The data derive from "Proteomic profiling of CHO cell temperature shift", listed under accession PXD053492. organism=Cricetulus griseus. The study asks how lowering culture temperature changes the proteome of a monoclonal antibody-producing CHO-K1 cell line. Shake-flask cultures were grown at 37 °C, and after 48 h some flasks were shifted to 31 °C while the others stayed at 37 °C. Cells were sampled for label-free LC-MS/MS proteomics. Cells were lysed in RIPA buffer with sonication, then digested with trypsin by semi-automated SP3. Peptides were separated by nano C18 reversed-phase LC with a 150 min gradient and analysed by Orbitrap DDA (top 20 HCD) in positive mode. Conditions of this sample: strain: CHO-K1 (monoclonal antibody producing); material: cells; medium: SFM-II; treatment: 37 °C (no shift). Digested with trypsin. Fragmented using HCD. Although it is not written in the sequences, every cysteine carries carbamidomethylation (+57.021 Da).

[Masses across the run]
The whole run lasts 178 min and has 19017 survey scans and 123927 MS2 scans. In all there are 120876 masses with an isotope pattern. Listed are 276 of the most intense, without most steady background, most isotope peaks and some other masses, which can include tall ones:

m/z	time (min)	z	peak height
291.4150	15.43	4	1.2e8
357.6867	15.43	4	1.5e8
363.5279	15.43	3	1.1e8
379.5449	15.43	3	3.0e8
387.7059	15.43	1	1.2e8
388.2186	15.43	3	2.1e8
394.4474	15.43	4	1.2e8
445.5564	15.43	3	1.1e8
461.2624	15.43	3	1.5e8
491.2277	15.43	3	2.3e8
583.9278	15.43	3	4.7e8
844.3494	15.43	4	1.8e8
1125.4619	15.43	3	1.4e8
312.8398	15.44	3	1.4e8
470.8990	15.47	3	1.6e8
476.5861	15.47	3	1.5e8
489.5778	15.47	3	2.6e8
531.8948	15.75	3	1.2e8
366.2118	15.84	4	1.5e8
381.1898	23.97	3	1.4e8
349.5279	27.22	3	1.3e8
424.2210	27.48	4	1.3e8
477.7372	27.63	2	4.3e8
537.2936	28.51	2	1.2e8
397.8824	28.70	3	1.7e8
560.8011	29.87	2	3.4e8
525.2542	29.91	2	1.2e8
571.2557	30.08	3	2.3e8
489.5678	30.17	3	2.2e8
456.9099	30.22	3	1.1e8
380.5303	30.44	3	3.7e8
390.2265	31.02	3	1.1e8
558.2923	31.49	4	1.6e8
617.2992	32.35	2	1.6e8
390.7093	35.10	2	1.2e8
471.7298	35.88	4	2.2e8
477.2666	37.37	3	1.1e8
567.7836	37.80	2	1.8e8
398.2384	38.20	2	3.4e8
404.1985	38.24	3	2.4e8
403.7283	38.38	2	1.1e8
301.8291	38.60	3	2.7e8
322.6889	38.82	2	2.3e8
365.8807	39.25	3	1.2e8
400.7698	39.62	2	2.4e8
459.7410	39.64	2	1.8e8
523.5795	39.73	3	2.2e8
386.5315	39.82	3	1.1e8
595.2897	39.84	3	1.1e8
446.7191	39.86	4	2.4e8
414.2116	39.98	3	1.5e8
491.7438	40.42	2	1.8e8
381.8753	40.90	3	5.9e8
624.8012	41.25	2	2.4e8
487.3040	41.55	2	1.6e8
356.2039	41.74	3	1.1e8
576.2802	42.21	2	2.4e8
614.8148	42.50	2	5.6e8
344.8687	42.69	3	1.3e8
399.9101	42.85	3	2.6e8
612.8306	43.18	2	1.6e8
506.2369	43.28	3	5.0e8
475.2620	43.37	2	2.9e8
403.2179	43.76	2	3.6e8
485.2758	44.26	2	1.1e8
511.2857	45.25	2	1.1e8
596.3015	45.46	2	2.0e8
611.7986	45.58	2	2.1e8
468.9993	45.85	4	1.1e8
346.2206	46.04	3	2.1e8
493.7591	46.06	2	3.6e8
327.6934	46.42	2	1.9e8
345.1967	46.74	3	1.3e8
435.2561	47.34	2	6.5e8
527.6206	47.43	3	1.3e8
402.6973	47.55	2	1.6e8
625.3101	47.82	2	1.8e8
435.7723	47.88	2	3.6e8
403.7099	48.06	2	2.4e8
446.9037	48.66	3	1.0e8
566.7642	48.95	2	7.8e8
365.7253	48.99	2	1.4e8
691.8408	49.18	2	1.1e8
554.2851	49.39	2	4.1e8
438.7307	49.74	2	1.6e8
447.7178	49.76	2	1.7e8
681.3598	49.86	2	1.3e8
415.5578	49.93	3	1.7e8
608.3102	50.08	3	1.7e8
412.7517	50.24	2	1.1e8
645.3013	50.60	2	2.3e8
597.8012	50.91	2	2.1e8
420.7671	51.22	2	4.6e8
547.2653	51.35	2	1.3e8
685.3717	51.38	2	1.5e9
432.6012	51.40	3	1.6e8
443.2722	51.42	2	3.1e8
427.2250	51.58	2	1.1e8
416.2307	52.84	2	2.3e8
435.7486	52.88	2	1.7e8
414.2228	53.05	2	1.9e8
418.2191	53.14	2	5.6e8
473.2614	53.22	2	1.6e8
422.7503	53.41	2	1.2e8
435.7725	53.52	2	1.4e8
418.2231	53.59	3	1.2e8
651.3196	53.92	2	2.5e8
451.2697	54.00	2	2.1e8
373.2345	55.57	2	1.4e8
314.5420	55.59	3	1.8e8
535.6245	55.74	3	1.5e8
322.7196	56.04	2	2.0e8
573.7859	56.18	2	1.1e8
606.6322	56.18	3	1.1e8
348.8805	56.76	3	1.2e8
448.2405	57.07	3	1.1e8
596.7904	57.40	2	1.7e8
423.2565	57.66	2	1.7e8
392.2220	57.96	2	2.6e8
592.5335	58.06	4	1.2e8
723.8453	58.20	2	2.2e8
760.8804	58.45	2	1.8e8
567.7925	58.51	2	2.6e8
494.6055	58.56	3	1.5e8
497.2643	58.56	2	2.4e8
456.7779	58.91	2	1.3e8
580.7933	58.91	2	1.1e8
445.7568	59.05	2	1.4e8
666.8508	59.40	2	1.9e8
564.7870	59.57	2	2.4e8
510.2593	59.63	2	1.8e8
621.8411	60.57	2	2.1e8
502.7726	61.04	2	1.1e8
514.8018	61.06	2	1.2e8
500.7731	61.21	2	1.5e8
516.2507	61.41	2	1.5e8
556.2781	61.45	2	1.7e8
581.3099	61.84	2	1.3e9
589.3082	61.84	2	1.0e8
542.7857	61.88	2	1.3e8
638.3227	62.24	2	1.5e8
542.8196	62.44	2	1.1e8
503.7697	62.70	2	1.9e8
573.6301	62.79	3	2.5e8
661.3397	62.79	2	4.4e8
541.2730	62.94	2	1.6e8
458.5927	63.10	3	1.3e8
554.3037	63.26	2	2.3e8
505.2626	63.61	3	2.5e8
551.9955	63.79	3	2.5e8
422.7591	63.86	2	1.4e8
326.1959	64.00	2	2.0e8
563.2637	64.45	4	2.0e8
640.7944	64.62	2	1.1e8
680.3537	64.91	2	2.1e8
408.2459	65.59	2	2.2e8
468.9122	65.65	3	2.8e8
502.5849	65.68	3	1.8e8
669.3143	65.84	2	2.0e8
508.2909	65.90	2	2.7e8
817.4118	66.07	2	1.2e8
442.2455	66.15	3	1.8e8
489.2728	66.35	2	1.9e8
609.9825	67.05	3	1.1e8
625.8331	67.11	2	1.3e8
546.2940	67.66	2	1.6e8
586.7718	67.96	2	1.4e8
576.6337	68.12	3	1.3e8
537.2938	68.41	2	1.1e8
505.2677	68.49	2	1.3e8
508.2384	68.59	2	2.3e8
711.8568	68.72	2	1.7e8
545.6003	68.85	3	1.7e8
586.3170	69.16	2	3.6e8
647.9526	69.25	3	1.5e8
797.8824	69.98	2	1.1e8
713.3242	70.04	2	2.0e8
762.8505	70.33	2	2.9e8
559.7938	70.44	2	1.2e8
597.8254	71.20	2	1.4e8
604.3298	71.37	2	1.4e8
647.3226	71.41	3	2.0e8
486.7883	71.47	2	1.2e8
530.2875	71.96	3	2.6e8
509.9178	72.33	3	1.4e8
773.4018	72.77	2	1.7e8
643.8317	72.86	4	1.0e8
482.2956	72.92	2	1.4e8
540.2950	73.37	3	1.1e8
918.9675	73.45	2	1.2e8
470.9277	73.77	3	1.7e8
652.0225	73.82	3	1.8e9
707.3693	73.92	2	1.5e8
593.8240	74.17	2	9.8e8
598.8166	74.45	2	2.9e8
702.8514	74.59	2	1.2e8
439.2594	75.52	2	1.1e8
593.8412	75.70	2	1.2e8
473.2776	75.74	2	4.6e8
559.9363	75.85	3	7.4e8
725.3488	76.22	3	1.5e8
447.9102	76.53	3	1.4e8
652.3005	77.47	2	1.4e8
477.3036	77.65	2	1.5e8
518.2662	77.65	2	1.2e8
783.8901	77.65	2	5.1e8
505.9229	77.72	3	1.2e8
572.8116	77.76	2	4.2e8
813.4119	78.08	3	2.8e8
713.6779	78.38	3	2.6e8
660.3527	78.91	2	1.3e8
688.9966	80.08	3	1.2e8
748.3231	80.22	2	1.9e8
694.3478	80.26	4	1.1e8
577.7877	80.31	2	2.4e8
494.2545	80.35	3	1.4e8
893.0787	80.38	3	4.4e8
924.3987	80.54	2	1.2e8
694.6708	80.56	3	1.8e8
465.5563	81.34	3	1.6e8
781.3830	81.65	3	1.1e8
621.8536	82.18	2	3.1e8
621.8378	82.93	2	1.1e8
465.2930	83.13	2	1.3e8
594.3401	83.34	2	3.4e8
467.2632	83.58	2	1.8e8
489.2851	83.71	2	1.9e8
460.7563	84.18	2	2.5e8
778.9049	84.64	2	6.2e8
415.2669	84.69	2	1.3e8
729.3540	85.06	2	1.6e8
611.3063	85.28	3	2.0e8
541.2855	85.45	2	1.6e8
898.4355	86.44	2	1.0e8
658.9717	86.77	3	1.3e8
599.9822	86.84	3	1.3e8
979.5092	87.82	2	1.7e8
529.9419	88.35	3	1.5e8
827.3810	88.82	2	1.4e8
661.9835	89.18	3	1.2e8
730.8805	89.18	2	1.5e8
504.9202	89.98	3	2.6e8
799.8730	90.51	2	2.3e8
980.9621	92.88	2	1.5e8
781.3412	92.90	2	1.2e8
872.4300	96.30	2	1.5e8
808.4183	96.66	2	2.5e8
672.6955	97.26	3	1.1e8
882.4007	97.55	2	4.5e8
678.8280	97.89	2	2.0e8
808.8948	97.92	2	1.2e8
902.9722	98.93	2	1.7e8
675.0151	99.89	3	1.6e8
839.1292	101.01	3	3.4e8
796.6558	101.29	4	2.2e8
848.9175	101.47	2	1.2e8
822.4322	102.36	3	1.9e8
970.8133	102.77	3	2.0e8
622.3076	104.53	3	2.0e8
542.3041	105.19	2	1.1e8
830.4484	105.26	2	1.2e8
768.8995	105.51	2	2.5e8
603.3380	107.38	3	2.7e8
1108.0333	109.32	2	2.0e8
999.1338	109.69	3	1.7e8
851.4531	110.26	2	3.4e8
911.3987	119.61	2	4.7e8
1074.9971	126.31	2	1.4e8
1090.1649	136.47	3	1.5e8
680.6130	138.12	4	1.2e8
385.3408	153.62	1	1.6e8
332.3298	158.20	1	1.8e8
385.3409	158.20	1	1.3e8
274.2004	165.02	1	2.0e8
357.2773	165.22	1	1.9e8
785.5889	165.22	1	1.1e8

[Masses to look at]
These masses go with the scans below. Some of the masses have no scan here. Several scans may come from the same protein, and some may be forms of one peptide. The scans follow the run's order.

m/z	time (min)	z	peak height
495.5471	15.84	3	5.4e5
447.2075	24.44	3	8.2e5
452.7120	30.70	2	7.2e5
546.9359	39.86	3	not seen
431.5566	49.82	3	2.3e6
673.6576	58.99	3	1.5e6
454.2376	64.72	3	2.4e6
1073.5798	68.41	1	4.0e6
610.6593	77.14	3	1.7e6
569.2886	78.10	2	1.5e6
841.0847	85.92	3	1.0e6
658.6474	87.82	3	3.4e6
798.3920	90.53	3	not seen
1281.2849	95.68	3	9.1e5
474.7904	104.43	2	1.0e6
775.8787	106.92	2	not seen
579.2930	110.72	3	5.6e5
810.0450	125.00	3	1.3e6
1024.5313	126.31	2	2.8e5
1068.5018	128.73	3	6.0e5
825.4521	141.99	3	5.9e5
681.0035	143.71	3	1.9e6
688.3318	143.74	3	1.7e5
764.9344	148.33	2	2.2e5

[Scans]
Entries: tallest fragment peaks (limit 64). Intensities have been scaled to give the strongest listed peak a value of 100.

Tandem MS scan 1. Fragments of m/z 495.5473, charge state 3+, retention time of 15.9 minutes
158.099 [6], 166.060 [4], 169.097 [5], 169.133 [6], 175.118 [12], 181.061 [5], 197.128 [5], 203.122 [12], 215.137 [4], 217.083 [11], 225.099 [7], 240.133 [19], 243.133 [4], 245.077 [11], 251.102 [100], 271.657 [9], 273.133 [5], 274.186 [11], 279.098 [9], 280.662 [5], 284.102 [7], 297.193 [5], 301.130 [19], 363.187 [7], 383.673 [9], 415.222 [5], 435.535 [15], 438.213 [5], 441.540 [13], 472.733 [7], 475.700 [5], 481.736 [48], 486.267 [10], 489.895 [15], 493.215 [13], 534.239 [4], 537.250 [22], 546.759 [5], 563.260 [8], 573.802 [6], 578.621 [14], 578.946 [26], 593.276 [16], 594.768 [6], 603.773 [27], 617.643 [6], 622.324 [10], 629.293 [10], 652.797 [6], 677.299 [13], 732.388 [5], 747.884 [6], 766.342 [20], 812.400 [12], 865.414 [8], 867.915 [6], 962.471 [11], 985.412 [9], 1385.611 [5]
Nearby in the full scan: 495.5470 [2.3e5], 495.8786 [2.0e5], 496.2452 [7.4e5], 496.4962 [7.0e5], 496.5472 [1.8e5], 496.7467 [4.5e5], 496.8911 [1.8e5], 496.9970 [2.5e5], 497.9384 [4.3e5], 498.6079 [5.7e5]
Fragment assignments: {"169.13": "int(PV-CO)", "197.13": "int(PV)", "217.08": "int(SE)", "225.10": "int(HS)", "245.08": "int(DE)", "251.10": "a2", "279.10": "b2", "363.19": "y3", "383.67": "y6²⁺", "472.73": "y8-H2O²⁺", "481.74": "y8²⁺", "537.25": "y9-H2O²⁺", "594.77": "y10-H2O²⁺", "603.77": "y10²⁺", "629.29": "y5", "766.34": "y6", "865.41": "y7", "962.47": "y8"}
Proposed peptides:
1) DYDEPVHEHSEK: 0.99
Source protein: Aspartyl/asparaginyl beta-hydroxylase (Asph, A0A8C2MVD9)

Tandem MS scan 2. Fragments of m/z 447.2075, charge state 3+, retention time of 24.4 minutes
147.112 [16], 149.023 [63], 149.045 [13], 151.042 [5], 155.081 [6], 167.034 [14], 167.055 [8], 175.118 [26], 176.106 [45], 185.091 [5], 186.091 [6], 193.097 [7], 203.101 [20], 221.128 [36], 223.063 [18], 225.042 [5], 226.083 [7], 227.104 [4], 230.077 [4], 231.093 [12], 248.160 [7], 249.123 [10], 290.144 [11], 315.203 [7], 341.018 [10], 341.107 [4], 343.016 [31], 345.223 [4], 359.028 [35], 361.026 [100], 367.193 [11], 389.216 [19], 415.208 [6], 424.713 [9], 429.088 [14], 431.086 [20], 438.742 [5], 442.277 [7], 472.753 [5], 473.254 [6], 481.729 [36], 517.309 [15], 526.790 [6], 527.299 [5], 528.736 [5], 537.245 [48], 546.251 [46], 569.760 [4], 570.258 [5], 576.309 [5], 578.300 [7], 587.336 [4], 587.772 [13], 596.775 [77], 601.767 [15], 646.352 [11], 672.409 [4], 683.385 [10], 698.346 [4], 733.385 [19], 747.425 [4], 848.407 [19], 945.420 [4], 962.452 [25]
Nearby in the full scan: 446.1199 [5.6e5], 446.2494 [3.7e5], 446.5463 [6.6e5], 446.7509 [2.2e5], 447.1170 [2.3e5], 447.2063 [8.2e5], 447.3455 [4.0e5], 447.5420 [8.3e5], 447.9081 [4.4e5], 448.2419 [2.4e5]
Fragment assignments: {"175.12": "y1", "221.13": "a2", "230.08": "int(ND)", "249.12": "b2", "290.14": "y2", "367.19": "y6²⁺", "389.22": "y3", "424.71": "y7²⁺", "481.73": "y8²⁺", "517.31": "y4", "537.25": "y9-H2O²⁺", "546.25": "y9²⁺", "587.77": "y10-H2O²⁺", "596.78": "y10²⁺", "646.35": "y5", "733.39": "y6", "848.41": "y7", "945.42": "y8-NH3", "962.45": "y8"}
Proposed peptides:
1) FTENDSEKVDR: 0.99
Source protein: Beta-catenin-like protein 1 (Ctnnbl1, G3GXY1)

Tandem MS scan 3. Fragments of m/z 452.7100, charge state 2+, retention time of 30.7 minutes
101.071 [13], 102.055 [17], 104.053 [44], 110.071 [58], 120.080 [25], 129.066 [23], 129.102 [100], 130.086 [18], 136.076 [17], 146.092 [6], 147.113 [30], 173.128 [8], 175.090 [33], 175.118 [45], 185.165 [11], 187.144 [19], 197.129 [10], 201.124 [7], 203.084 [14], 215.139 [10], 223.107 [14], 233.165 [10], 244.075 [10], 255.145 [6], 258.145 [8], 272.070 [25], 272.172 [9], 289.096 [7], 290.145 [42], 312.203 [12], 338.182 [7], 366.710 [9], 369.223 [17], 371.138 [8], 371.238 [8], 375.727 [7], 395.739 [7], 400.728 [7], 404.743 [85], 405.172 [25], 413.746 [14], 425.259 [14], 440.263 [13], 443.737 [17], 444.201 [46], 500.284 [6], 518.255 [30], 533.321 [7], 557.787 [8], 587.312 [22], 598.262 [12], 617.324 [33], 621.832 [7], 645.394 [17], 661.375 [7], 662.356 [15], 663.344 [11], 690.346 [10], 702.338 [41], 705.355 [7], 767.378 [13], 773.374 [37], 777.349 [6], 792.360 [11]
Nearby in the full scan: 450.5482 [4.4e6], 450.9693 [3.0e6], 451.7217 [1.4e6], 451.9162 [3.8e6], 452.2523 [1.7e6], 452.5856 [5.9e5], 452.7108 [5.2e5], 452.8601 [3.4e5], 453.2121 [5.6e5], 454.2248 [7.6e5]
Fragment assignments: {"102.06": "immonium E", "104.05": "immonium M", "175.09": "a2", "175.12": "y1", "203.08": "b2", "255.15": "y2-NH3", "272.17": "y2", "371.24": "y3", "444.20": "p-NH3²⁺", "500.28": "y4", "587.31": "y5", "702.34": "y6", "773.37": "y7"}
Proposed peptides:
1) MADSEVPR: 0.99
Source protein: Symplekin (Sympk, A0A9J7JRV5)

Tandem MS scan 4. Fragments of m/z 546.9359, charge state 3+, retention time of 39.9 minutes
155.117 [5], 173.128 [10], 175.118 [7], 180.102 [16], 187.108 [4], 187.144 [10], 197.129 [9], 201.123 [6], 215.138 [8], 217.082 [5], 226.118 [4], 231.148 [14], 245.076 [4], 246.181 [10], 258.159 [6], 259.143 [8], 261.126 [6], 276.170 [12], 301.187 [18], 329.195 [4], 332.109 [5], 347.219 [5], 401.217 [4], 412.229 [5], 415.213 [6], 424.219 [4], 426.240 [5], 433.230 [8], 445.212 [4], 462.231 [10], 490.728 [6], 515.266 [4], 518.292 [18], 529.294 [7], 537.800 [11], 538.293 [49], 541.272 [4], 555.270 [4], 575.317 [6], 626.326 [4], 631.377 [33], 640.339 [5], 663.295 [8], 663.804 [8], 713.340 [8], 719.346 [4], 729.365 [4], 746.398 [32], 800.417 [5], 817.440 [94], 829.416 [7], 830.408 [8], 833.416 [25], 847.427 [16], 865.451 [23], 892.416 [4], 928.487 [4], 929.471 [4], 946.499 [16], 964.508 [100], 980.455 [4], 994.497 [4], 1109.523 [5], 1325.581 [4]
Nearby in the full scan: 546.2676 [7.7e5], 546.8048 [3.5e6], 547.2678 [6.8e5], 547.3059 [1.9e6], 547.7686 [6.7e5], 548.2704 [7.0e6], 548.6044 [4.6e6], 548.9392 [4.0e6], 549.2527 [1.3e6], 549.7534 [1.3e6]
Fragment assignments: {"187.14": "a2", "197.13": "b2-H2O", "215.14": "b2", "412.23": "y3", "424.22": "y7-H2O²⁺", "433.23": "y7²⁺", "541.27": "y4", "555.27": "y9²⁺", "640.34": "y5", "663.30": "y11²⁺", "865.45": "y7", "994.50": "y8", "1109.52": "y9", "1325.58": "y11"}
Proposed peptides:
1) LTVSEDEPQVEHQK: 0.99
Source protein: Probable RNA polymerase II nuclear localization protein SLC7A6OS (A0A8C2M2J9)
Apparently also in the isolation window: KFADIGNTVK/2 at m/z 546.80, with y2 246.18, b2 276.17, b4 462.23, y5 518.29, b5 575.32, y6 631.38, y7 746.40, y8 817.44, b8 847.43, b9 946.50, y9 964.51

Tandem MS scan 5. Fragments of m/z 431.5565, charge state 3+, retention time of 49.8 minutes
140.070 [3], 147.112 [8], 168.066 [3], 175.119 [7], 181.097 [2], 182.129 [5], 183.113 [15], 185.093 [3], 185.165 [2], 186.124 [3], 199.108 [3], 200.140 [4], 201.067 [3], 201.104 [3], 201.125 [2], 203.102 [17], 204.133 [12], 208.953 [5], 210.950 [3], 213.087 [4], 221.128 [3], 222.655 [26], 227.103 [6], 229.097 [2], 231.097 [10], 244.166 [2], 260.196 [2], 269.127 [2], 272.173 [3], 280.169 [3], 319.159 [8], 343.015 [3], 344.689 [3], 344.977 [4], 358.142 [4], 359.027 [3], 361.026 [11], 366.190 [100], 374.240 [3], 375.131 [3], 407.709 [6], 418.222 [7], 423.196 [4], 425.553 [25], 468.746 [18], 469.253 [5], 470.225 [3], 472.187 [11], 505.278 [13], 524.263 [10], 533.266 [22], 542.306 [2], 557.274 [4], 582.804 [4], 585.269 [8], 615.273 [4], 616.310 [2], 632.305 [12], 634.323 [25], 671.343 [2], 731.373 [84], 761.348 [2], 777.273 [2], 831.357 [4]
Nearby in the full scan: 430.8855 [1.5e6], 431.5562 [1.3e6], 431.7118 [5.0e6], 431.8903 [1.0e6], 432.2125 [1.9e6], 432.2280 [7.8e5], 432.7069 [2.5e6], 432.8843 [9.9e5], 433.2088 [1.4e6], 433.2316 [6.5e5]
Fragment assignments: {"175.12": "y1", "200.14": "a2", "222.66": "y3²⁺", "280.17": "y4²⁺", "344.69": "y5²⁺", "418.22": "y6²⁺", "425.55": "p-H2O³⁺", "468.75": "y7²⁺", "524.26": "y8-H2O²⁺", "533.27": "y8²⁺", "542.31": "y4-NH3", "582.80": "y9²⁺", "671.34": "y5-NH3", "831.36": "b7-H2O"}
Proposed peptides:
1) QVETFEDLRR: 0.99
Source protein: THO complex subunit 2 (Thoc2, A0A8C2M7L1)

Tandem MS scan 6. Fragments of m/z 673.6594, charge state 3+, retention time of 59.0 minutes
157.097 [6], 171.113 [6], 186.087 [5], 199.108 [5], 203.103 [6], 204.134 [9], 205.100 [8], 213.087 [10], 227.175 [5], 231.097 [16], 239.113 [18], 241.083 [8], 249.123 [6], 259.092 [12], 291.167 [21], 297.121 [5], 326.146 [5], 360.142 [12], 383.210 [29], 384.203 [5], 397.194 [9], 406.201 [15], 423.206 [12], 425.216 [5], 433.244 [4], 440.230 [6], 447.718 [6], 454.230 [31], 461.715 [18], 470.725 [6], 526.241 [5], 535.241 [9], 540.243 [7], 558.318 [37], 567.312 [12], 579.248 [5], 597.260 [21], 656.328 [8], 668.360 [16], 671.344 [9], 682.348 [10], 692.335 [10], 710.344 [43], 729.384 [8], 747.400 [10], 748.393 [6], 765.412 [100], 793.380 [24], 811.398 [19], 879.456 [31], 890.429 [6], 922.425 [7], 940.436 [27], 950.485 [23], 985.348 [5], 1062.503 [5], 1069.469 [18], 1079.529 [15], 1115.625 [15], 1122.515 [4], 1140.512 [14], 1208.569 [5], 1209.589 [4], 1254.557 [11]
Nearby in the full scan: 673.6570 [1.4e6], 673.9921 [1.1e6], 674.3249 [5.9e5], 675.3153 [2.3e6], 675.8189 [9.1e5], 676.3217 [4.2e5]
Fragment assignments: {"171.11": "int(GI)", "186.09": "int(AN)", "199.11": "int(PT)", "203.10": "int(TE-CO)", "204.13": "y2", "213.09": "int(TE-H2O)", "231.10": "int(TE)", "239.11": "b2", "241.08": "int(EE-H2O)", "259.09": "int(EE)", "291.17": "y3", "326.15": "b3", "360.14": "int(TEE)", "383.21": "y7²⁺", "397.19": "b8-H2O²⁺", "406.20": "b8²⁺", "425.22": "b4", "440.23": "y8²⁺", "454.23": "y4", "461.72": "b9-H2O²⁺", "470.73": "b9²⁺", "526.24": "b10-H2O²⁺", "535.24": "b10²⁺", "540.24": "b5", "567.31": "y5", "579.25": "b6-H2O", "597.26": "b6", "668.36": "y6", "682.35": "a7", "692.34": "b7-H2O", "710.34": "b7", "747.40": "y7-H2O", "748.39": "y7-NH3", "765.41": "y7", "793.38": "b8-H2O", "811.40": "b8", "879.46": "y8", "922.43": "b9-H2O", "940.44": "b9", "950.49": "y9", "1062.50": "y10-NH3", "1069.47": "b10", "1079.53": "y10", "1122.52": "b11-H2O", "1140.51": "b11", "1208.57": "y11", "1254.56": "b12"}
Proposed peptides:
1) THSVN[Deamidated]GITEEANPTIYSGK: 0.98
Source protein: Cold shock domain-containing protein E1 (Csde1, A0A8C2MFU6)

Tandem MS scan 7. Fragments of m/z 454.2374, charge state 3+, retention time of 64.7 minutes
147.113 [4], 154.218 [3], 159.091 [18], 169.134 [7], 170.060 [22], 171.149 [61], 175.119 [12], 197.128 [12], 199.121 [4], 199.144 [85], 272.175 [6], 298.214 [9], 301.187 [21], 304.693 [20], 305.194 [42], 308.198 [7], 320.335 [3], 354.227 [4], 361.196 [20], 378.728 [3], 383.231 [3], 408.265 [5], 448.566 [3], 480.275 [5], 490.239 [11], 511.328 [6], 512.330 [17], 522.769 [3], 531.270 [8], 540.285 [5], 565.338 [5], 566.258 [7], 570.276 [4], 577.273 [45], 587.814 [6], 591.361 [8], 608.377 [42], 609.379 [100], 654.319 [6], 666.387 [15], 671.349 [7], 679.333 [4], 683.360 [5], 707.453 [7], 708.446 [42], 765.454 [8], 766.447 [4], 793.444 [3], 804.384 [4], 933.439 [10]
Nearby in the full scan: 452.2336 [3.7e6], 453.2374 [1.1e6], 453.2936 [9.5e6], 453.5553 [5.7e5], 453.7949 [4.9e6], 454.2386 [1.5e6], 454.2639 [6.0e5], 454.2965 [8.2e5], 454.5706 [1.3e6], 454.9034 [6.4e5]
Fragment assignments: {"159.09": "immonium W", "175.12": "y1", "272.18": "a2", "361.20": "y2", "448.57": "p-NH3³⁺", "490.24": "y3", "531.27": "y8²⁺", "540.29": "b4-NH3", "577.27": "y4", "587.81": "y9²⁺", "654.32": "b5-NH3", "671.35": "b5", "933.44": "y7"}
Proposed peptides:
1) WIKENISEWR: 0.99
Source protein: Ribose-phosphate pyrophosphokinase 1 (Prps1, A0A3L7H1I9)

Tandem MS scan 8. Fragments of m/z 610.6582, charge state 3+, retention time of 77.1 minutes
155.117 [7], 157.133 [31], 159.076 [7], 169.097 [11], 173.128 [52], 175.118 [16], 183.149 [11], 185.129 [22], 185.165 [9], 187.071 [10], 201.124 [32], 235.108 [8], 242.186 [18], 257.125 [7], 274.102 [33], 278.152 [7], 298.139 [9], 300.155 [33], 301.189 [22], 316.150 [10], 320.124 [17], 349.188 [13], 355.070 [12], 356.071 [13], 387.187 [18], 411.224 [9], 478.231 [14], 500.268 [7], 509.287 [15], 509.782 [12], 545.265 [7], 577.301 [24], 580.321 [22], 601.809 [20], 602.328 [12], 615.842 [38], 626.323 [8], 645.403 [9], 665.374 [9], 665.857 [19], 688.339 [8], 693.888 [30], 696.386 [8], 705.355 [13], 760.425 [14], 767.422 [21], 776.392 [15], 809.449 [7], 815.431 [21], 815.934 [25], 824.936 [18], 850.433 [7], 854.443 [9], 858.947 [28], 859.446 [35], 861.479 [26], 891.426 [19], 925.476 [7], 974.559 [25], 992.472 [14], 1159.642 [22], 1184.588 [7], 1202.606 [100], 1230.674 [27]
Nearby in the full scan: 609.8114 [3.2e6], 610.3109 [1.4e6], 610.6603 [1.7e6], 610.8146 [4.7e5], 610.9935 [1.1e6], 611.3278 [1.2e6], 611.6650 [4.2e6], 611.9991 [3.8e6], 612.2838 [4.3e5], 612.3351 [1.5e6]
Fragment assignments: {"173.13": "a2", "201.12": "b2", "274.10": "int(SDA)", "278.15": "y2", "298.14": "b3-H2O", "300.16": "int(DAL)", "316.15": "b3", "349.19": "y3", "387.19": "b4", "478.23": "y4", "500.27": "b5", "577.30": "y5", "601.81": "y11²⁺", "665.86": "y12²⁺", "688.34": "y6-NH3", "705.36": "y6", "776.39": "y7", "815.43": "y15²⁺", "815.93": "y15²⁺ iso1", "850.43": "y16-NH3²⁺", "858.95": "y16²⁺", "859.45": "y16²⁺ iso1", "891.43": "y8", "992.47": "y9", "1184.59": "y11-H2O", "1202.61": "y11"}
Proposed peptides:
1) LSDALKPLTDAQVEAMK: 0.99
Source protein: Symplekin (Sympk, A0A9J7JRV5)

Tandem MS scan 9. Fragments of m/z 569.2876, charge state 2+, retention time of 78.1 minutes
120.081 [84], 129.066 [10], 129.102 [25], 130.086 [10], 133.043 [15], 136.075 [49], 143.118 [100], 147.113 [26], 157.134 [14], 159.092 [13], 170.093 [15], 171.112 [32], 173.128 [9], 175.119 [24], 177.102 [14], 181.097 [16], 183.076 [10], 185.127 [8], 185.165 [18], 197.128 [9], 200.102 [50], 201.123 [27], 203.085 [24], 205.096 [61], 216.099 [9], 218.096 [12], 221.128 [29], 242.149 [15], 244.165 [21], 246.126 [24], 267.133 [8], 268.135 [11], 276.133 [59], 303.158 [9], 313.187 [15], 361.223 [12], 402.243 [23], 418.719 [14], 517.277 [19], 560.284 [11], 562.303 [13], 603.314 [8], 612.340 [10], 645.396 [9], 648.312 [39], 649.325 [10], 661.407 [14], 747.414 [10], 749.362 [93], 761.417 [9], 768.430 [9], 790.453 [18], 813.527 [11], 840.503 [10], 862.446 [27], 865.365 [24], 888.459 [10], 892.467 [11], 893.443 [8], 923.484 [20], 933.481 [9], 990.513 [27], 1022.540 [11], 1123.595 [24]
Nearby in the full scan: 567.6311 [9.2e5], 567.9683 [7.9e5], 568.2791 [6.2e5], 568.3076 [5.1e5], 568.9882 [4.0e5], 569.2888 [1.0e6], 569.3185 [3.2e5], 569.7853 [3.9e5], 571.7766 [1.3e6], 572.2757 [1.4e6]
Fragment assignments: {"120.08": "immonium F", "175.12": "y1", "177.10": "a2", "205.10": "b2", "242.15": "int(GAL)", "276.13": "b3", "402.24": "y4", "517.28": "y5", "560.28": "p-H2O²⁺", "648.31": "y6", "749.36": "y7", "862.45": "y8", "933.48": "y9", "990.51": "y10"}
Proposed peptides:
1) FGALTMDGGLR: 0.99
Source protein: Serine/threonine-protein kinase TBK1 (LOC100770091, A0A8C2LUS8)

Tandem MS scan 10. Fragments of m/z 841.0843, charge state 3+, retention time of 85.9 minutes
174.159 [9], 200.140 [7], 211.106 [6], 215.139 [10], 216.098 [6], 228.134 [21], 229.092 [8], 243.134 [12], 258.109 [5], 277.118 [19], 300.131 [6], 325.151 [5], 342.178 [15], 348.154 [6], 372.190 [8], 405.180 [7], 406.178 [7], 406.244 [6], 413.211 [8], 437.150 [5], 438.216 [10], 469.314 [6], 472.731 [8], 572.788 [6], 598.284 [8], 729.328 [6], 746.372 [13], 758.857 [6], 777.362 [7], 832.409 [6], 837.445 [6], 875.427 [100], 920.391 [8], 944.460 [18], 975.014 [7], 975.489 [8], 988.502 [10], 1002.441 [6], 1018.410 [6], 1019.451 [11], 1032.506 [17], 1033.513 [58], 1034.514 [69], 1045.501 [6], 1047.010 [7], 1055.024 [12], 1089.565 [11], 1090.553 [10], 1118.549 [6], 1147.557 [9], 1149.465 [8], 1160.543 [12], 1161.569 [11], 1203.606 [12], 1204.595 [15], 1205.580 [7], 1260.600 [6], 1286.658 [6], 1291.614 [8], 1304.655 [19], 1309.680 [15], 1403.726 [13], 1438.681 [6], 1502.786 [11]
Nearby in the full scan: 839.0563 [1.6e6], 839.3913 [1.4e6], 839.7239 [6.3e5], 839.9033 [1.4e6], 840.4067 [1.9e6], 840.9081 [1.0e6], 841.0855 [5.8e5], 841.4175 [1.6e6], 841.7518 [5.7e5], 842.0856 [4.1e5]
Fragment assignments: {"200.14": "a2", "211.11": "b2-NH3", "215.14": "int(TI)", "216.10": "int(TN)", "228.13": "b2", "229.09": "int(NN)", "258.11": "int(QE)", "277.12": "int(FE)", "300.13": "int(NNA)", "325.15": "b3-NH3", "342.18": "b3", "348.15": "int(FEA)", "406.24": "y3", "413.21": "b4", "437.15": "int(CFE)", "438.22": "y7²⁺", "598.28": "int(PQEDK)", "729.33": "int(PQEDKM)", "875.43": "y7", "920.39": "b8", "975.01": "y17²⁺", "988.50": "y8", "1002.44": "b9-NH3", "1019.45": "b9", "1055.02": "y18²⁺", "1089.57": "y9", "1090.55": "y19²⁺", "1118.55": "b10", "1147.56": "y20²⁺", "1203.61": "y10", "1204.60": "y21²⁺", "1286.66": "y11-H2O", "1304.66": "y11", "1403.73": "y12", "1502.79": "y13"}
Proposed peptides:
1) INNACFEAVVVTNTIPQEDKMK: 0.99
Source protein: Ribose-phosphate pyrophosphokinase 1 (Prps1, A0A3L7H1I9)

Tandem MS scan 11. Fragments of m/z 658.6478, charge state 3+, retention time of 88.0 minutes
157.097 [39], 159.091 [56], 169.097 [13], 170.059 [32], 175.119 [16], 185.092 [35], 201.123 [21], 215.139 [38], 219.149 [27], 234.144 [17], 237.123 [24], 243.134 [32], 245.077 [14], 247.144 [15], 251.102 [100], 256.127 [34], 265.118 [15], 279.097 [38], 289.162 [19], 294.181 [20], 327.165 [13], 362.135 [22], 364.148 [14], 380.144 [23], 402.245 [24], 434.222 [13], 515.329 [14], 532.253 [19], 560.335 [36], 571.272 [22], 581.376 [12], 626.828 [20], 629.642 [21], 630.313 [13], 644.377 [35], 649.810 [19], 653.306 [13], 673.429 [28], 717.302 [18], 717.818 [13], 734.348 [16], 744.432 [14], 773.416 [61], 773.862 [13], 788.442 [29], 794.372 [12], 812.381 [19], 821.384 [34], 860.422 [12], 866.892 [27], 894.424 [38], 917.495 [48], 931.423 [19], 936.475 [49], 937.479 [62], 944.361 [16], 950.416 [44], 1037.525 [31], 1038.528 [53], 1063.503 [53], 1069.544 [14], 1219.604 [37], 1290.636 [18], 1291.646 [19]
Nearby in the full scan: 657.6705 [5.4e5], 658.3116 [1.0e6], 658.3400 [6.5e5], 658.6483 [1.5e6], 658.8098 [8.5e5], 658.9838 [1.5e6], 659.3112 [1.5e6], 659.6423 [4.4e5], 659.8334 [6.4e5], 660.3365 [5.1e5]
Fragment assignments: {"157.10": "a2", "185.09": "b2", "234.14": "y2", "256.13": "b3", "327.17": "b4", "434.22": "y4", "532.25": "y9²⁺", "571.27": "y5", "629.64": "y18³⁺", "734.35": "y6", "794.37": "b9-H2O", "812.38": "b9", "821.38": "y7", "950.42": "y8", "1063.50": "y9", "1219.60": "y11", "1290.64": "y12", "1291.65": "y12 iso1"}
Proposed peptides:
1) SPAAEDIAGVLESYHAESK: 0.99
Source protein: 3-hydroxyisobutyryl-CoA hydrolase (Hibch, A0A8C2M4P8)
Apparently also in the isolation window: DYTYEELLNR/2 at m/z 658.31, with y1 175.12, b2 279.10, y2 289.16, b3 380.14, y3 402.25, y4 515.33, y6 773.42, y7 936.48, y8 1037.53

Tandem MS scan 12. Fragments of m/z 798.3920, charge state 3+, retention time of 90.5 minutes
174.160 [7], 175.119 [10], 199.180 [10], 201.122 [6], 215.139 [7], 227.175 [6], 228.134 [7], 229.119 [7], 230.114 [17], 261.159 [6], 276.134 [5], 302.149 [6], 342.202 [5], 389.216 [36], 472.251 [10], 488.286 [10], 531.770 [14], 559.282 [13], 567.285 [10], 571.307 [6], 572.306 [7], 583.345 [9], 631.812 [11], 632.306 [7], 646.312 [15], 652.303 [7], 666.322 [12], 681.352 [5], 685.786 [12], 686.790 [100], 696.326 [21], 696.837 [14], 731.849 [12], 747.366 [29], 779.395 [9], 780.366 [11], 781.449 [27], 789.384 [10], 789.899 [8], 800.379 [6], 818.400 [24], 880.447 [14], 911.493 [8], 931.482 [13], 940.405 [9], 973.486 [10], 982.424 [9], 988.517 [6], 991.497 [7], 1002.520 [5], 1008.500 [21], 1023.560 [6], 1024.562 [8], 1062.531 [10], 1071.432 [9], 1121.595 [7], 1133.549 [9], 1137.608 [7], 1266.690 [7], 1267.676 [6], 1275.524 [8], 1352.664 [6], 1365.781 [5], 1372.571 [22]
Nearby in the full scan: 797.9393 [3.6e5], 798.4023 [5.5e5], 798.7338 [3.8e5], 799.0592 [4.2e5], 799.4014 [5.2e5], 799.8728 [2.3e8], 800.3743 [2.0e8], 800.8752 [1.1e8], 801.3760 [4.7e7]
Fragment assignments: {"175.12": "y1", "472.25": "y4", "531.77": "b12²⁺", "559.28": "y5", "567.29": "b13²⁺", "631.81": "b14²⁺", "646.31": "y6", "666.32": "y13²⁺", "696.33": "b15²⁺", "731.85": "b16²⁺", "747.37": "y7", "779.40": "b17-H2O²⁺", "800.38": "y8-H2O", "818.40": "y8", "931.48": "y9", "973.49": "b11-H2O", "991.50": "b11", "1002.52": "y10", "1062.53": "b12", "1133.55": "b13"}
Proposed peptides:
1) SPQSLGHAAAAAAEEALATSSPEAR: 0.99
Source protein: Symplekin (Sympk, A0A9J7JRV5)

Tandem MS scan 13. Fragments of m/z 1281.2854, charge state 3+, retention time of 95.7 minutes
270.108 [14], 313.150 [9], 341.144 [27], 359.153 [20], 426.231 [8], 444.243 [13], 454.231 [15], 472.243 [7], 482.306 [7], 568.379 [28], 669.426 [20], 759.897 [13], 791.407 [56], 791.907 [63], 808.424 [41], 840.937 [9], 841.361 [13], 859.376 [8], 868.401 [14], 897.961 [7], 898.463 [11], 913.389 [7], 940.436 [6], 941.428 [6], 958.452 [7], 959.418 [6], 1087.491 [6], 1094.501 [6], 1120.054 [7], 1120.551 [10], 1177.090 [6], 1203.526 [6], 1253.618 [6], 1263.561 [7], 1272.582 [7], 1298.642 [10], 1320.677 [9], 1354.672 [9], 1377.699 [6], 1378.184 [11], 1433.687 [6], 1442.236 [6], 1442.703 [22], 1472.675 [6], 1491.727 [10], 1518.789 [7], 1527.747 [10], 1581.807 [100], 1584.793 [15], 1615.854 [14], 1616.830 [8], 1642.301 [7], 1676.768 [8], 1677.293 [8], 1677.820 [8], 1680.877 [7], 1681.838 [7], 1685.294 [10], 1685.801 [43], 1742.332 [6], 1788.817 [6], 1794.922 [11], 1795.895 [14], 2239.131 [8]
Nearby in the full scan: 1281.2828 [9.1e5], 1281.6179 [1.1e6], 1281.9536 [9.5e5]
Fragment assignments: {"270.11": "b3-H2O", "341.14": "b4-H2O", "359.15": "b4", "444.24": "a5", "454.23": "b5-H2O", "472.24": "b5", "568.38": "y5", "669.43": "y6", "791.41": "y14²⁺", "791.91": "y14²⁺ iso1", "840.94": "y15²⁺", "841.36": "b9-H2O", "859.38": "b9", "898.46": "y16²⁺", "940.44": "b10-H2O", "941.43": "b10-NH3", "958.45": "b10", "1087.49": "b11", "1120.55": "y20²⁺", "1177.09": "y21²⁺", "1298.64": "y11", "1320.68": "y24²⁺", "1378.18": "y25²⁺", "1433.69": "y26-H2O²⁺", "1442.70": "y26²⁺", "1527.75": "y28²⁺", "1581.81": "y14", "1584.79": "y29²⁺", "1642.30": "y30²⁺", "1676.77": "y31-H2O²⁺", "1677.29": "y31-NH3²⁺", "1680.88": "y15", "1685.80": "y31²⁺", "1742.33": "y32²⁺", "1795.90": "y16"}
Proposed peptides:
1) EGTAISDNAVEDSSIISEEVN[Deamidated]VPSVEEQQDTPPVKK: 0.70
Source protein: Aspartyl/asparaginyl beta-hydroxylase (Asph, A0A8C2MVD9), if the peptide is right

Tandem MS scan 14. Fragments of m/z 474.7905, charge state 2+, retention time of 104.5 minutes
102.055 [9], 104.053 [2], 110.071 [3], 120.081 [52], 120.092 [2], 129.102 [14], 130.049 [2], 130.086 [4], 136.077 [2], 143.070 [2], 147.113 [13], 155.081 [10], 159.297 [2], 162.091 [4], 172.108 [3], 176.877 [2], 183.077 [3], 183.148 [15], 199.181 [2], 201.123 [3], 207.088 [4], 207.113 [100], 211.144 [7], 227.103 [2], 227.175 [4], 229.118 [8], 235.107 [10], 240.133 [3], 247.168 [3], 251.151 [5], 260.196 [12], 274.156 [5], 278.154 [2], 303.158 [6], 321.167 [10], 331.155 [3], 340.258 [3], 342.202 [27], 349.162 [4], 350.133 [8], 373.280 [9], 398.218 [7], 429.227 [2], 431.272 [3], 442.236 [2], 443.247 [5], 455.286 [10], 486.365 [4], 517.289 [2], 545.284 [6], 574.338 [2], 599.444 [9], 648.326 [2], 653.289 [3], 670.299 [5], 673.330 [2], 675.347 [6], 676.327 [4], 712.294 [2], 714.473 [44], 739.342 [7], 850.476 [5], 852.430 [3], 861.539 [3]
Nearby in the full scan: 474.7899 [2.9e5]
Fragment assignments: {"120.08": "immonium F", "129.10": "y1-H2O", "130.09": "y1-NH3", "147.11": "y1", "199.18": "int(LL-CO)", "201.12": "int(DL-CO)", "207.11": "a2", "227.18": "int(LL)", "229.12": "int(DL)", "235.11": "b2", "260.20": "y2", "340.26": "int(LLI)", "342.20": "int(DLL)", "350.13": "b3", "373.28": "y3", "431.27": "y7²⁺", "455.29": "int(DLLI)", "486.37": "y4", "599.44": "y5", "714.47": "y6", "861.54": "y7"}
Proposed peptides:
1) SFDLLILK: 0.99
Source protein: THO complex subunit 2 (Thoc2, A0A8C2M7L1)

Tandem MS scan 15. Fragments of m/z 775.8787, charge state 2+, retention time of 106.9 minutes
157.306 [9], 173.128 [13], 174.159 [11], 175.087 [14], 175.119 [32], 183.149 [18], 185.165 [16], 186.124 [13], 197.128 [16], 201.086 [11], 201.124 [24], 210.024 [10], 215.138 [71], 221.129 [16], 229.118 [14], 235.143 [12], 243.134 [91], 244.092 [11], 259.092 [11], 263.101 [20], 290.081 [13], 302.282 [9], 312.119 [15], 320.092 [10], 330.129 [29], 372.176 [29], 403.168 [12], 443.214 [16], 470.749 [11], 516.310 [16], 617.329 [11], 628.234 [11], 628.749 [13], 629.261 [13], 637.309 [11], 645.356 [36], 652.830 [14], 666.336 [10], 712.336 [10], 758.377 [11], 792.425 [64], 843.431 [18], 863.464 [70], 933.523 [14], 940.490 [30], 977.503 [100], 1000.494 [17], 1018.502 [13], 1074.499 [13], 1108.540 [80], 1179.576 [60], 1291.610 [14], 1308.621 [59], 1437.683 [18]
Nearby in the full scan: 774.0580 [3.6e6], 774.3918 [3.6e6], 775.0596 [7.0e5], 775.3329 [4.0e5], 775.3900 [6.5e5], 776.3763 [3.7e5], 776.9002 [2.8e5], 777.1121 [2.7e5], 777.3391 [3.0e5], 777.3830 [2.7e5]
Fragment assignments: {"175.12": "y1", "201.09": "int(EA)", "215.14": "a2", "243.13": "b2", "259.09": "int(EE)", "312.12": "int(EEA-H2O)", "330.13": "int(EEA)", "372.18": "b3", "443.21": "b4", "516.31": "y4", "645.36": "y5", "792.43": "y6", "863.46": "y7", "977.50": "y8", "1108.54": "y9", "1179.58": "y10", "1291.61": "y11-NH3", "1308.62": "y11", "1437.68": "y12"}
Proposed peptides:
1) IEEAMNAFEELVR: 0.99
Source protein: Aspartyl/asparaginyl beta-hydroxylase (Asph, A0A8C2MVD9)

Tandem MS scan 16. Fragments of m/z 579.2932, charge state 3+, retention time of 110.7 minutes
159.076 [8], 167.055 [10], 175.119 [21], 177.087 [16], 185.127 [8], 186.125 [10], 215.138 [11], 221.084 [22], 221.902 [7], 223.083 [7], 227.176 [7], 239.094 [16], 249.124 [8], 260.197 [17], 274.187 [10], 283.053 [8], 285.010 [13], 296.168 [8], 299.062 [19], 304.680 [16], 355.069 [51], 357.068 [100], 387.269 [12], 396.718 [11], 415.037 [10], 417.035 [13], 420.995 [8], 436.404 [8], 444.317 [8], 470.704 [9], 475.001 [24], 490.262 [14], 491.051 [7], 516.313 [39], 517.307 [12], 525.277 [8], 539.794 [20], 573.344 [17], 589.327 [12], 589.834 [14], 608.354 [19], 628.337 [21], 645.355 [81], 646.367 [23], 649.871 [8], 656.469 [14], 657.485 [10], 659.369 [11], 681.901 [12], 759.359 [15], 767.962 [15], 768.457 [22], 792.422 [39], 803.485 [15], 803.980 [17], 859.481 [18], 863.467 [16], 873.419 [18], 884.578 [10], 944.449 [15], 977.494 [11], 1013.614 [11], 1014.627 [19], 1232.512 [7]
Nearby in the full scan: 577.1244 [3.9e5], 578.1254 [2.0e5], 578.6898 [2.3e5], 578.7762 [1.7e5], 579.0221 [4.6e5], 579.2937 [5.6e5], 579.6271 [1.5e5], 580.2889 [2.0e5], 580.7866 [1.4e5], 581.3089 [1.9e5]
Compared with scan 15, this peptide measures about 185.11 Da heavier. Shared peaks include scan 15's y1, y4, y5, y6, y7 and y8. Moved by the same mass: scan 15's b4 to 628.34 (b6 here).
Fragment assignments: {"175.12": "y1", "186.13": "b2", "274.19": "y2", "387.27": "y3", "396.72": "y6²⁺", "516.31": "y4", "628.34": "b6", "645.36": "y5", "759.36": "b7", "792.42": "y6", "863.47": "y7", "873.42": "b8", "944.45": "b9", "977.49": "y8"}
Proposed peptides:
1) GKIEEAMNAFEELVR: 0.99
Source protein: Aspartyl/asparaginyl beta-hydroxylase (Asph, A0A8C2MVD9)

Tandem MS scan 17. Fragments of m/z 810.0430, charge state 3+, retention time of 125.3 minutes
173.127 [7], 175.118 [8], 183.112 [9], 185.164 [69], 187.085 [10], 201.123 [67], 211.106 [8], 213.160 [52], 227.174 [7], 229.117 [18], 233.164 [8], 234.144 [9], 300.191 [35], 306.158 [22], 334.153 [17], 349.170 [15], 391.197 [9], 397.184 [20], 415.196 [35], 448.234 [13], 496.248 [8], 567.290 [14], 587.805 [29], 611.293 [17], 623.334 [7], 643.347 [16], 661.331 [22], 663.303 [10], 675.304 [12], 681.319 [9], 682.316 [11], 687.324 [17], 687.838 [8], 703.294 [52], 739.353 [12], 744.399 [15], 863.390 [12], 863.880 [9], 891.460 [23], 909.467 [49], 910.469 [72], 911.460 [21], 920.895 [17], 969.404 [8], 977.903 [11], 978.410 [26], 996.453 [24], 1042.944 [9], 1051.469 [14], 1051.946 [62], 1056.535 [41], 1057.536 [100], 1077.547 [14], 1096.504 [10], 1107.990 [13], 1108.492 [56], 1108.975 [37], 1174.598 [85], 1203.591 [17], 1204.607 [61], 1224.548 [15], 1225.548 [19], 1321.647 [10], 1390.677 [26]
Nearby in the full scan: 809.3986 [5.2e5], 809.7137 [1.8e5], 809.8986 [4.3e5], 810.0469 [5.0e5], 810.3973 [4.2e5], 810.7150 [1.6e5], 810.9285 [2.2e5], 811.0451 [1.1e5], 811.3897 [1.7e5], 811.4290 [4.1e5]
Fragment assignments: {"175.12": "y1", "185.16": "a2", "213.16": "b2", "397.18": "y7-H2O²⁺", "415.20": "int(EVW)", "496.25": "y4", "567.29": "y5", "682.32": "y6", "863.39": "y14²⁺", "920.90": "y15²⁺", "969.40": "y16-H2O²⁺", "978.41": "y16²⁺", "1042.94": "y17-H2O²⁺", "1051.95": "y17²⁺", "1096.50": "y9", "1108.49": "y18²⁺", "1203.59": "b10", "1225.55": "y10"}
Proposed peptides:
1) VLIFDDSFEHEVWQ[Deamidated]DASSFR: 0.50
Source protein: Aspartyl/asparaginyl beta-hydroxylase (Asph, A0A8C2MVD9), if the peptide is right

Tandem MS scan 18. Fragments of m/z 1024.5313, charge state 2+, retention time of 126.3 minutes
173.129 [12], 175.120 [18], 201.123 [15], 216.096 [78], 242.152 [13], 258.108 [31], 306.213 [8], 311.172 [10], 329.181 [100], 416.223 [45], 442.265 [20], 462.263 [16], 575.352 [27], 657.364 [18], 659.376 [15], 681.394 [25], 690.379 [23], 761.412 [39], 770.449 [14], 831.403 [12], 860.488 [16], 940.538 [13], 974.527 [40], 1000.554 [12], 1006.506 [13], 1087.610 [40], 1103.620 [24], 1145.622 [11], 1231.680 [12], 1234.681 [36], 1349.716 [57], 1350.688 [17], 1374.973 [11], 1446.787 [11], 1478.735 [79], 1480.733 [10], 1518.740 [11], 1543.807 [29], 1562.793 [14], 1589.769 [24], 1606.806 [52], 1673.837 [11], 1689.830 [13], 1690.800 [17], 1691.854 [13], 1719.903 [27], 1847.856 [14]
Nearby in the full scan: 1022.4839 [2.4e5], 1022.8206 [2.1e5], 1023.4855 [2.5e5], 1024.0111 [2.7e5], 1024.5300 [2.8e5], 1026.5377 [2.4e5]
Fragment assignments: {"173.13": "int(LS-CO)", "175.12": "y1", "201.12": "int(LS)", "216.10": "b2", "242.15": "int(QL)", "258.11": "int(QE)", "311.17": "b3-H2O", "329.18": "b3", "442.27": "b4", "462.26": "y4", "575.35": "y5", "690.38": "y6", "761.41": "y7", "860.49": "y8", "974.53": "y9", "1087.61": "y10", "1234.68": "y11", "1349.72": "y12", "1478.74": "y13", "1589.77": "y14-NH3", "1606.81": "y14", "1673.84": "b15", "1719.90": "y15"}
Proposed peptides:
1) SQLLQEDFLNVADLSSLR: 0.99
Source protein: Proteasome activator complex subunit 2 (Psme2, G3HDE3)

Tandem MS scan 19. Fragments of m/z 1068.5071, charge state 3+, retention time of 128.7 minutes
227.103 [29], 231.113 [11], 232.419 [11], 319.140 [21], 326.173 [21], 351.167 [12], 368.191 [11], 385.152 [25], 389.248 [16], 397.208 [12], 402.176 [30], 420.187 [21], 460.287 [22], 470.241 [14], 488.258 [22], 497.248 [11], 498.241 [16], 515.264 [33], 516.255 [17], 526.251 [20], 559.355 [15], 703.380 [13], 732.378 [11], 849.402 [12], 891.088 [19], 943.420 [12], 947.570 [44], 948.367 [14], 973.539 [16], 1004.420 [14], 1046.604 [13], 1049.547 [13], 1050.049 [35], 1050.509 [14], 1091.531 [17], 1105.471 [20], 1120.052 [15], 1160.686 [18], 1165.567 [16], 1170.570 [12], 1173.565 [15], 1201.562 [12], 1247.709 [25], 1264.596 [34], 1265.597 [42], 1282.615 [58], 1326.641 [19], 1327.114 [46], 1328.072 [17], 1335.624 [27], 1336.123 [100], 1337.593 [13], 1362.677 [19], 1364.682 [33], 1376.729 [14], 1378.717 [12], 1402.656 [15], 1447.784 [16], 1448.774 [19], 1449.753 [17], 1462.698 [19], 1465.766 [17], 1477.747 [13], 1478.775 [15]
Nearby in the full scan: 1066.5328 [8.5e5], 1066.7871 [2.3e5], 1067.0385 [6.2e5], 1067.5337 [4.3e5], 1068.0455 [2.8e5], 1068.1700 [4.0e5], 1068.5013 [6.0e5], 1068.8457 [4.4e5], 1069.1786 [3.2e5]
Fragment assignments: {"389.25": "y3", "460.29": "y4", "559.36": "y5", "947.57": "y8", "1004.42": "b10", "1050.05": "y20²⁺", "1105.47": "b11", "1160.69": "y10", "1247.71": "y11", "1376.73": "y12", "1447.78": "y13"}
Proposed peptides:
1) SGEVESSAQETPQ[Deamidated]GPEAAAESNVFQLVATLR: 0.55
2) SGEVESSAQETPQGPEAAAESNVFQLVATLR picked at isotope +1: 0.30
Deamidation and a 13C precursor both add about 1 Da.
Source protein: Probable RNA polymerase II nuclear localization protein SLC7A6OS (A0A8C2M2J9)

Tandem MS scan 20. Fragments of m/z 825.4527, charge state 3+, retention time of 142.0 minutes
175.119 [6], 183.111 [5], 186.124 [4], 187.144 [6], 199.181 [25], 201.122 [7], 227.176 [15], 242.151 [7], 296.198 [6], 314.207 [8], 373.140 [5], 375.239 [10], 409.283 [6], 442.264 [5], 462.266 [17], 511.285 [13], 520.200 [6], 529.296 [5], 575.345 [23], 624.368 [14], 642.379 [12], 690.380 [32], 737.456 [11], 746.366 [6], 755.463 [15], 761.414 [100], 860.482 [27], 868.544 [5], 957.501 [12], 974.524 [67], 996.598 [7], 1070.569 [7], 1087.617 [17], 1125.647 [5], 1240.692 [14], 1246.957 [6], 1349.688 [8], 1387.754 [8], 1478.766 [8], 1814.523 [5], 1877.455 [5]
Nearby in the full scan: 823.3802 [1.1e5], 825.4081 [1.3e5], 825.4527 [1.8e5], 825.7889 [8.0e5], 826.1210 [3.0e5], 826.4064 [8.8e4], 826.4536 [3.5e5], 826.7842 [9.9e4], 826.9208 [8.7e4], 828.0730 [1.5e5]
Against scan 18, the neutral mass is about 426.29 Da heavier. Shared peaks include scan 18's y5, y6, y7, y8, y9, y10, y12 and y13. Moved by the same mass: scan 18's b2 to 642.38 (b6 here), b3 to 755.46 (b7 here), b4 to 868.54 (b8 here).
Fragment assignments: {"175.12": "y1", "183.11": "int(IS-H2O)", "199.18": "a2", "201.12": "int(IS)", "227.18": "b2", "242.15": "int(QL)", "296.20": "b3-H2O", "314.21": "b3", "375.24": "y3", "409.28": "b4-H2O", "442.26": "int(LSQL)", "462.27": "y4", "520.20": "int(QEDF)", "575.35": "y5", "624.37": "b6-H2O", "642.38": "b6", "690.38": "y6", "737.46": "b7-H2O", "755.46": "b7", "761.41": "y7", "860.48": "y8", "868.54": "b8", "957.50": "y9-NH3", "974.52": "y9", "996.60": "b9", "1070.57": "y10-NH3", "1087.62": "y10", "1125.65": "b10", "1240.69": "b11", "1349.69": "y12", "1387.75": "b12", "1478.77": "y13"}
Proposed peptides:
1) IISLSQLLQEDFLNVADLSSLR: 0.99
Source protein: Proteasome activator complex subunit 2 (Psme2, G3HDE3)

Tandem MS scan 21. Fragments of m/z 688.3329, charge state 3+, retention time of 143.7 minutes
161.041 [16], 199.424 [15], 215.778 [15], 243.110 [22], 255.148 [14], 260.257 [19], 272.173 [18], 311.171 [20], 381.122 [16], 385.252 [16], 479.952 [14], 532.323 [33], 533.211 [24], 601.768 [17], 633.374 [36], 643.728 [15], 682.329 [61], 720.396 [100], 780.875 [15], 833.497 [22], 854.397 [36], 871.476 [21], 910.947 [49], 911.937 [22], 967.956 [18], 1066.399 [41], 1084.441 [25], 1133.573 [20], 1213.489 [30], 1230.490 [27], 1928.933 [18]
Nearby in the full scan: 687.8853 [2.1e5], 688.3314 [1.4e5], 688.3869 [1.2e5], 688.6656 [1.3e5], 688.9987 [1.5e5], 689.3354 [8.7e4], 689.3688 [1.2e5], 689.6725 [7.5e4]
Fragment assignments: {"243.11": "b2", "255.15": "y2-NH3", "272.17": "y2", "385.25": "y3", "532.32": "y4", "633.37": "y5", "682.33": "p-H2O³⁺", "720.40": "y6", "780.88": "y13²⁺", "833.50": "y7", "854.40": "y14²⁺", "910.95": "y15²⁺", "967.96": "y16²⁺", "1066.40": "b9-NH3", "1213.49": "b10-NH3", "1230.49": "b10"}
Proposed peptides:
1) QNLFQEADDFLSTFLPR with a sodium ion in place of a proton (+21.982 Da) (unlocalised): 0.90
Source protein: Proteasome activator complex subunit 2 (Psme2, G3HDE3)

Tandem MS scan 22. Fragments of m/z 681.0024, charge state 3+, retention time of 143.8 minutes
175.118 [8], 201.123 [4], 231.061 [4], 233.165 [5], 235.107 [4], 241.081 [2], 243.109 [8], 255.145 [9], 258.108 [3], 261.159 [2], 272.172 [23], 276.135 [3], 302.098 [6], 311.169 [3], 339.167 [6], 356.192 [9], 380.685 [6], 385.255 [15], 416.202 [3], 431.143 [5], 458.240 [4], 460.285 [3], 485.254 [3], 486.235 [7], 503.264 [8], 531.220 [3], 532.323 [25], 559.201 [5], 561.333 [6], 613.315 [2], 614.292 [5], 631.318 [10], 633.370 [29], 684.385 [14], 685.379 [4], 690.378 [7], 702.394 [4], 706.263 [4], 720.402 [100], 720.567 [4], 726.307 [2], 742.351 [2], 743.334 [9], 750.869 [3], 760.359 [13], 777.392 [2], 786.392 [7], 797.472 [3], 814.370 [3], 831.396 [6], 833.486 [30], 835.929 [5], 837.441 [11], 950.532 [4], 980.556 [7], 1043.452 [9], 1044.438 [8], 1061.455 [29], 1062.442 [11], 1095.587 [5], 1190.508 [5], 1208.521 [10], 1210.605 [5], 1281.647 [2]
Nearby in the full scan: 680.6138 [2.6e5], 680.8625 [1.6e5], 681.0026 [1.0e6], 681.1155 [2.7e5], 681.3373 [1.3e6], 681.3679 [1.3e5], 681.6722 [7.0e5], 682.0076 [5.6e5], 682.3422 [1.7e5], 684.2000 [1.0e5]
Against scan 21, the neutral mass is about 21.99 Da lighter. The peaks in common include that scan's b2, y2, y3, y4, y5, y6 and y7. Shifted by that mass: scan 21's b10 to 1208.52.
Fragment assignments: {"175.12": "y1", "201.12": "int(LS)", "231.06": "int(DD)", "233.17": "int(LF-CO)", "243.11": "b2", "255.15": "y2-NH3", "258.11": "int(QE)", "261.16": "int(LF)", "272.17": "y2", "276.14": "int(FQ)", "302.10": "int(ADD)", "339.17": "b3-NH3", "356.19": "b3", "385.26": "y3", "431.14": "int(EADD)", "485.25": "b4-H2O", "486.24": "b4-NH3", "503.26": "b4", "532.32": "y4", "613.32": "b5-H2O", "614.29": "b5-NH3", "631.32": "b5", "633.37": "y5", "702.39": "y6-H2O", "720.40": "y6", "742.35": "b6-H2O", "743.33": "b6-NH3", "760.36": "b6", "814.37": "b7-NH3", "831.40": "b7", "833.49": "y7", "980.56": "y8", "1043.45": "b9-H2O", "1061.46": "b9", "1095.59": "y9", "1190.51": "b10-H2O", "1208.52": "b10", "1210.61": "y10", "1281.65": "y11"}
Proposed peptides:
1) QNLFQEADDFLSTFLPR: 0.99
Source protein: Proteasome activator complex subunit 2 (Psme2, G3HDE3)
Apparently also in the isolation window: VKEDEDDKTVLDLAVVLFETATLR/4 at m/z 680.61, with y4 460.29, y5 561.33, y6 690.38, y7 837.44, y8 950.53

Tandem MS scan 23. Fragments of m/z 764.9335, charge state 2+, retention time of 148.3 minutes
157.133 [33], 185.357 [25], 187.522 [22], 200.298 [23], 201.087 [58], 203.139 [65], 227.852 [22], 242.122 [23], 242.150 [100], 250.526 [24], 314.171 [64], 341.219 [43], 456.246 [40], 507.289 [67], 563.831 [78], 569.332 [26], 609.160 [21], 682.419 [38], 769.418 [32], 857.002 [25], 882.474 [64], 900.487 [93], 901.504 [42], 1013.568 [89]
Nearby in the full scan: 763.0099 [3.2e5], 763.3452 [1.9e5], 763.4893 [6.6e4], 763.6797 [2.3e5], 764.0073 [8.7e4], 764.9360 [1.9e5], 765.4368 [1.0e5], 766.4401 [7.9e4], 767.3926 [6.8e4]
Fragment assignments: {"201.09": "int(AE)", "203.14": "y2", "242.15": "b2", "314.17": "y3-H2O", "341.22": "b3", "456.25": "int(QVID)", "569.33": "b5", "682.42": "b6", "882.47": "b8-H2O", "900.49": "b8", "1013.57": "b9"}
Proposed peptides:
1) IQVIDISMILAEAI: 0.99
Source protein: Ribose-phosphate pyrophosphokinase 1 (Prps1, A0A3L7H1I9)

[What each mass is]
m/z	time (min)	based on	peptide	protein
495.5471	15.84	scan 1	DYDEPVHEHSEK	Asph
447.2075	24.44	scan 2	FTENDSEKVDR	Ctnnbl1
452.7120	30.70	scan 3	MADSEVPR	Sympk
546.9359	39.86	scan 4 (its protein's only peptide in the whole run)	LTVSEDEPQVEHQK	Probable RNA polymerase II nuclear localization protein SLC7A6OS (A0A8C2M2J9) (rests on one peptide)
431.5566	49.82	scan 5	QVETFEDLRR	Thoc2
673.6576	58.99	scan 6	THSVN[Deamidated]GITEEANPTIYSGK	Csde1
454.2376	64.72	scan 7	WIKENISEWR	Prps1
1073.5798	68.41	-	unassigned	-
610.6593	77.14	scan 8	LSDALKPLTDAQVEAMK	Sympk
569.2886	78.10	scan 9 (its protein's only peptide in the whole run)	FGALTMDGGLR	Serine/threonine-protein kinase TBK1 (A0A8C2LUS8) (rests on one peptide)
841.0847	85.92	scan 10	INNACFEAVVVTNTIPQEDKMK	Prps1
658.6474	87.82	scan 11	SPAAEDIAGVLESYHAESK	Hibch
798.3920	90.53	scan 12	SPQSLGHAAAAAAEEALATSSPEAR	Sympk
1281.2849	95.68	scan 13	EGTAISDNAVEDSSIISEEVN[Deamidated]VPSVEEQQDTPPVKK (uncertain)	Asph, if the peptide is right
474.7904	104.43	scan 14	SFDLLILK	Thoc2
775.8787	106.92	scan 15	IEEAMNAFEELVR	Asph
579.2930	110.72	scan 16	GKIEEAMNAFEELVR	Asph
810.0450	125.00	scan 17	VLIFDDSFEHEVWQ[Deamidated]DASSFR (only a guess)	Asph, if the peptide is right
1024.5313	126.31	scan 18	SQLLQEDFLNVADLSSLR	Psme2
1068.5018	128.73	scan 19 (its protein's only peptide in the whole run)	SGEVESSAQETPQ[Deamidated]GPEAAAESNVFQLVATLR (uncertain)	Probable RNA polymerase II nuclear localization protein SLC7A6OS (A0A8C2M2J9) (rests on one peptide)
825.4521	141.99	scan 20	IISLSQLLQEDFLNVADLSSLR	Psme2
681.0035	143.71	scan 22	QNLFQEADDFLSTFLPR	Psme2
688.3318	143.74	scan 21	QNLFQEADDFLSTFLPR with a sodium ion in place of a proton (+21.982 Da); the site is not settled	Psme2
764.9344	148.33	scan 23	IQVIDISMILAEAI	Prps1

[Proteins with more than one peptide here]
- Scans 1, 15 and 16: 3 peptides of Aspartyl/asparaginyl beta-hydroxylase (Asph, A0A8C2MVD9). These scans cover residues 266-277 and 340-354 of its 743 residues. Scans 13 and 17 may belong here too.
- Scans 3, 8 and 12: 3 peptides of Symplekin (Sympk, A0A9J7JRV5). These scans cover residues 210-217, 558-574 and 1263-1287 of its 1295 residues.
- Scans 4 and 19: 2 peptides of Probable RNA polymerase II nuclear localization protein SLC7A6OS (A0A8C2M2J9). These scans cover residues 32-62 and 172-185 of its 305 residues.
- Scans 5 and 14: 2 peptides of THO complex subunit 2 (Thoc2, A0A8C2M7L1). These scans cover residues 420-429 and 673-680 of its 1620 residues.
- Scans 7, 10 and 23: 3 peptides of Ribose-phosphate pyrophosphokinase 1 (Prps1, A0A3L7H1I9). These scans cover residues 154-163, 261-282 and 287-300 of its 318 residues.
- Scans 18, 20, 21 and 22: 3 peptides of Proteasome activator complex subunit 2 (Psme2, G3HDE3). These scans cover residues 22-38 and 40-61 of its 239 residues.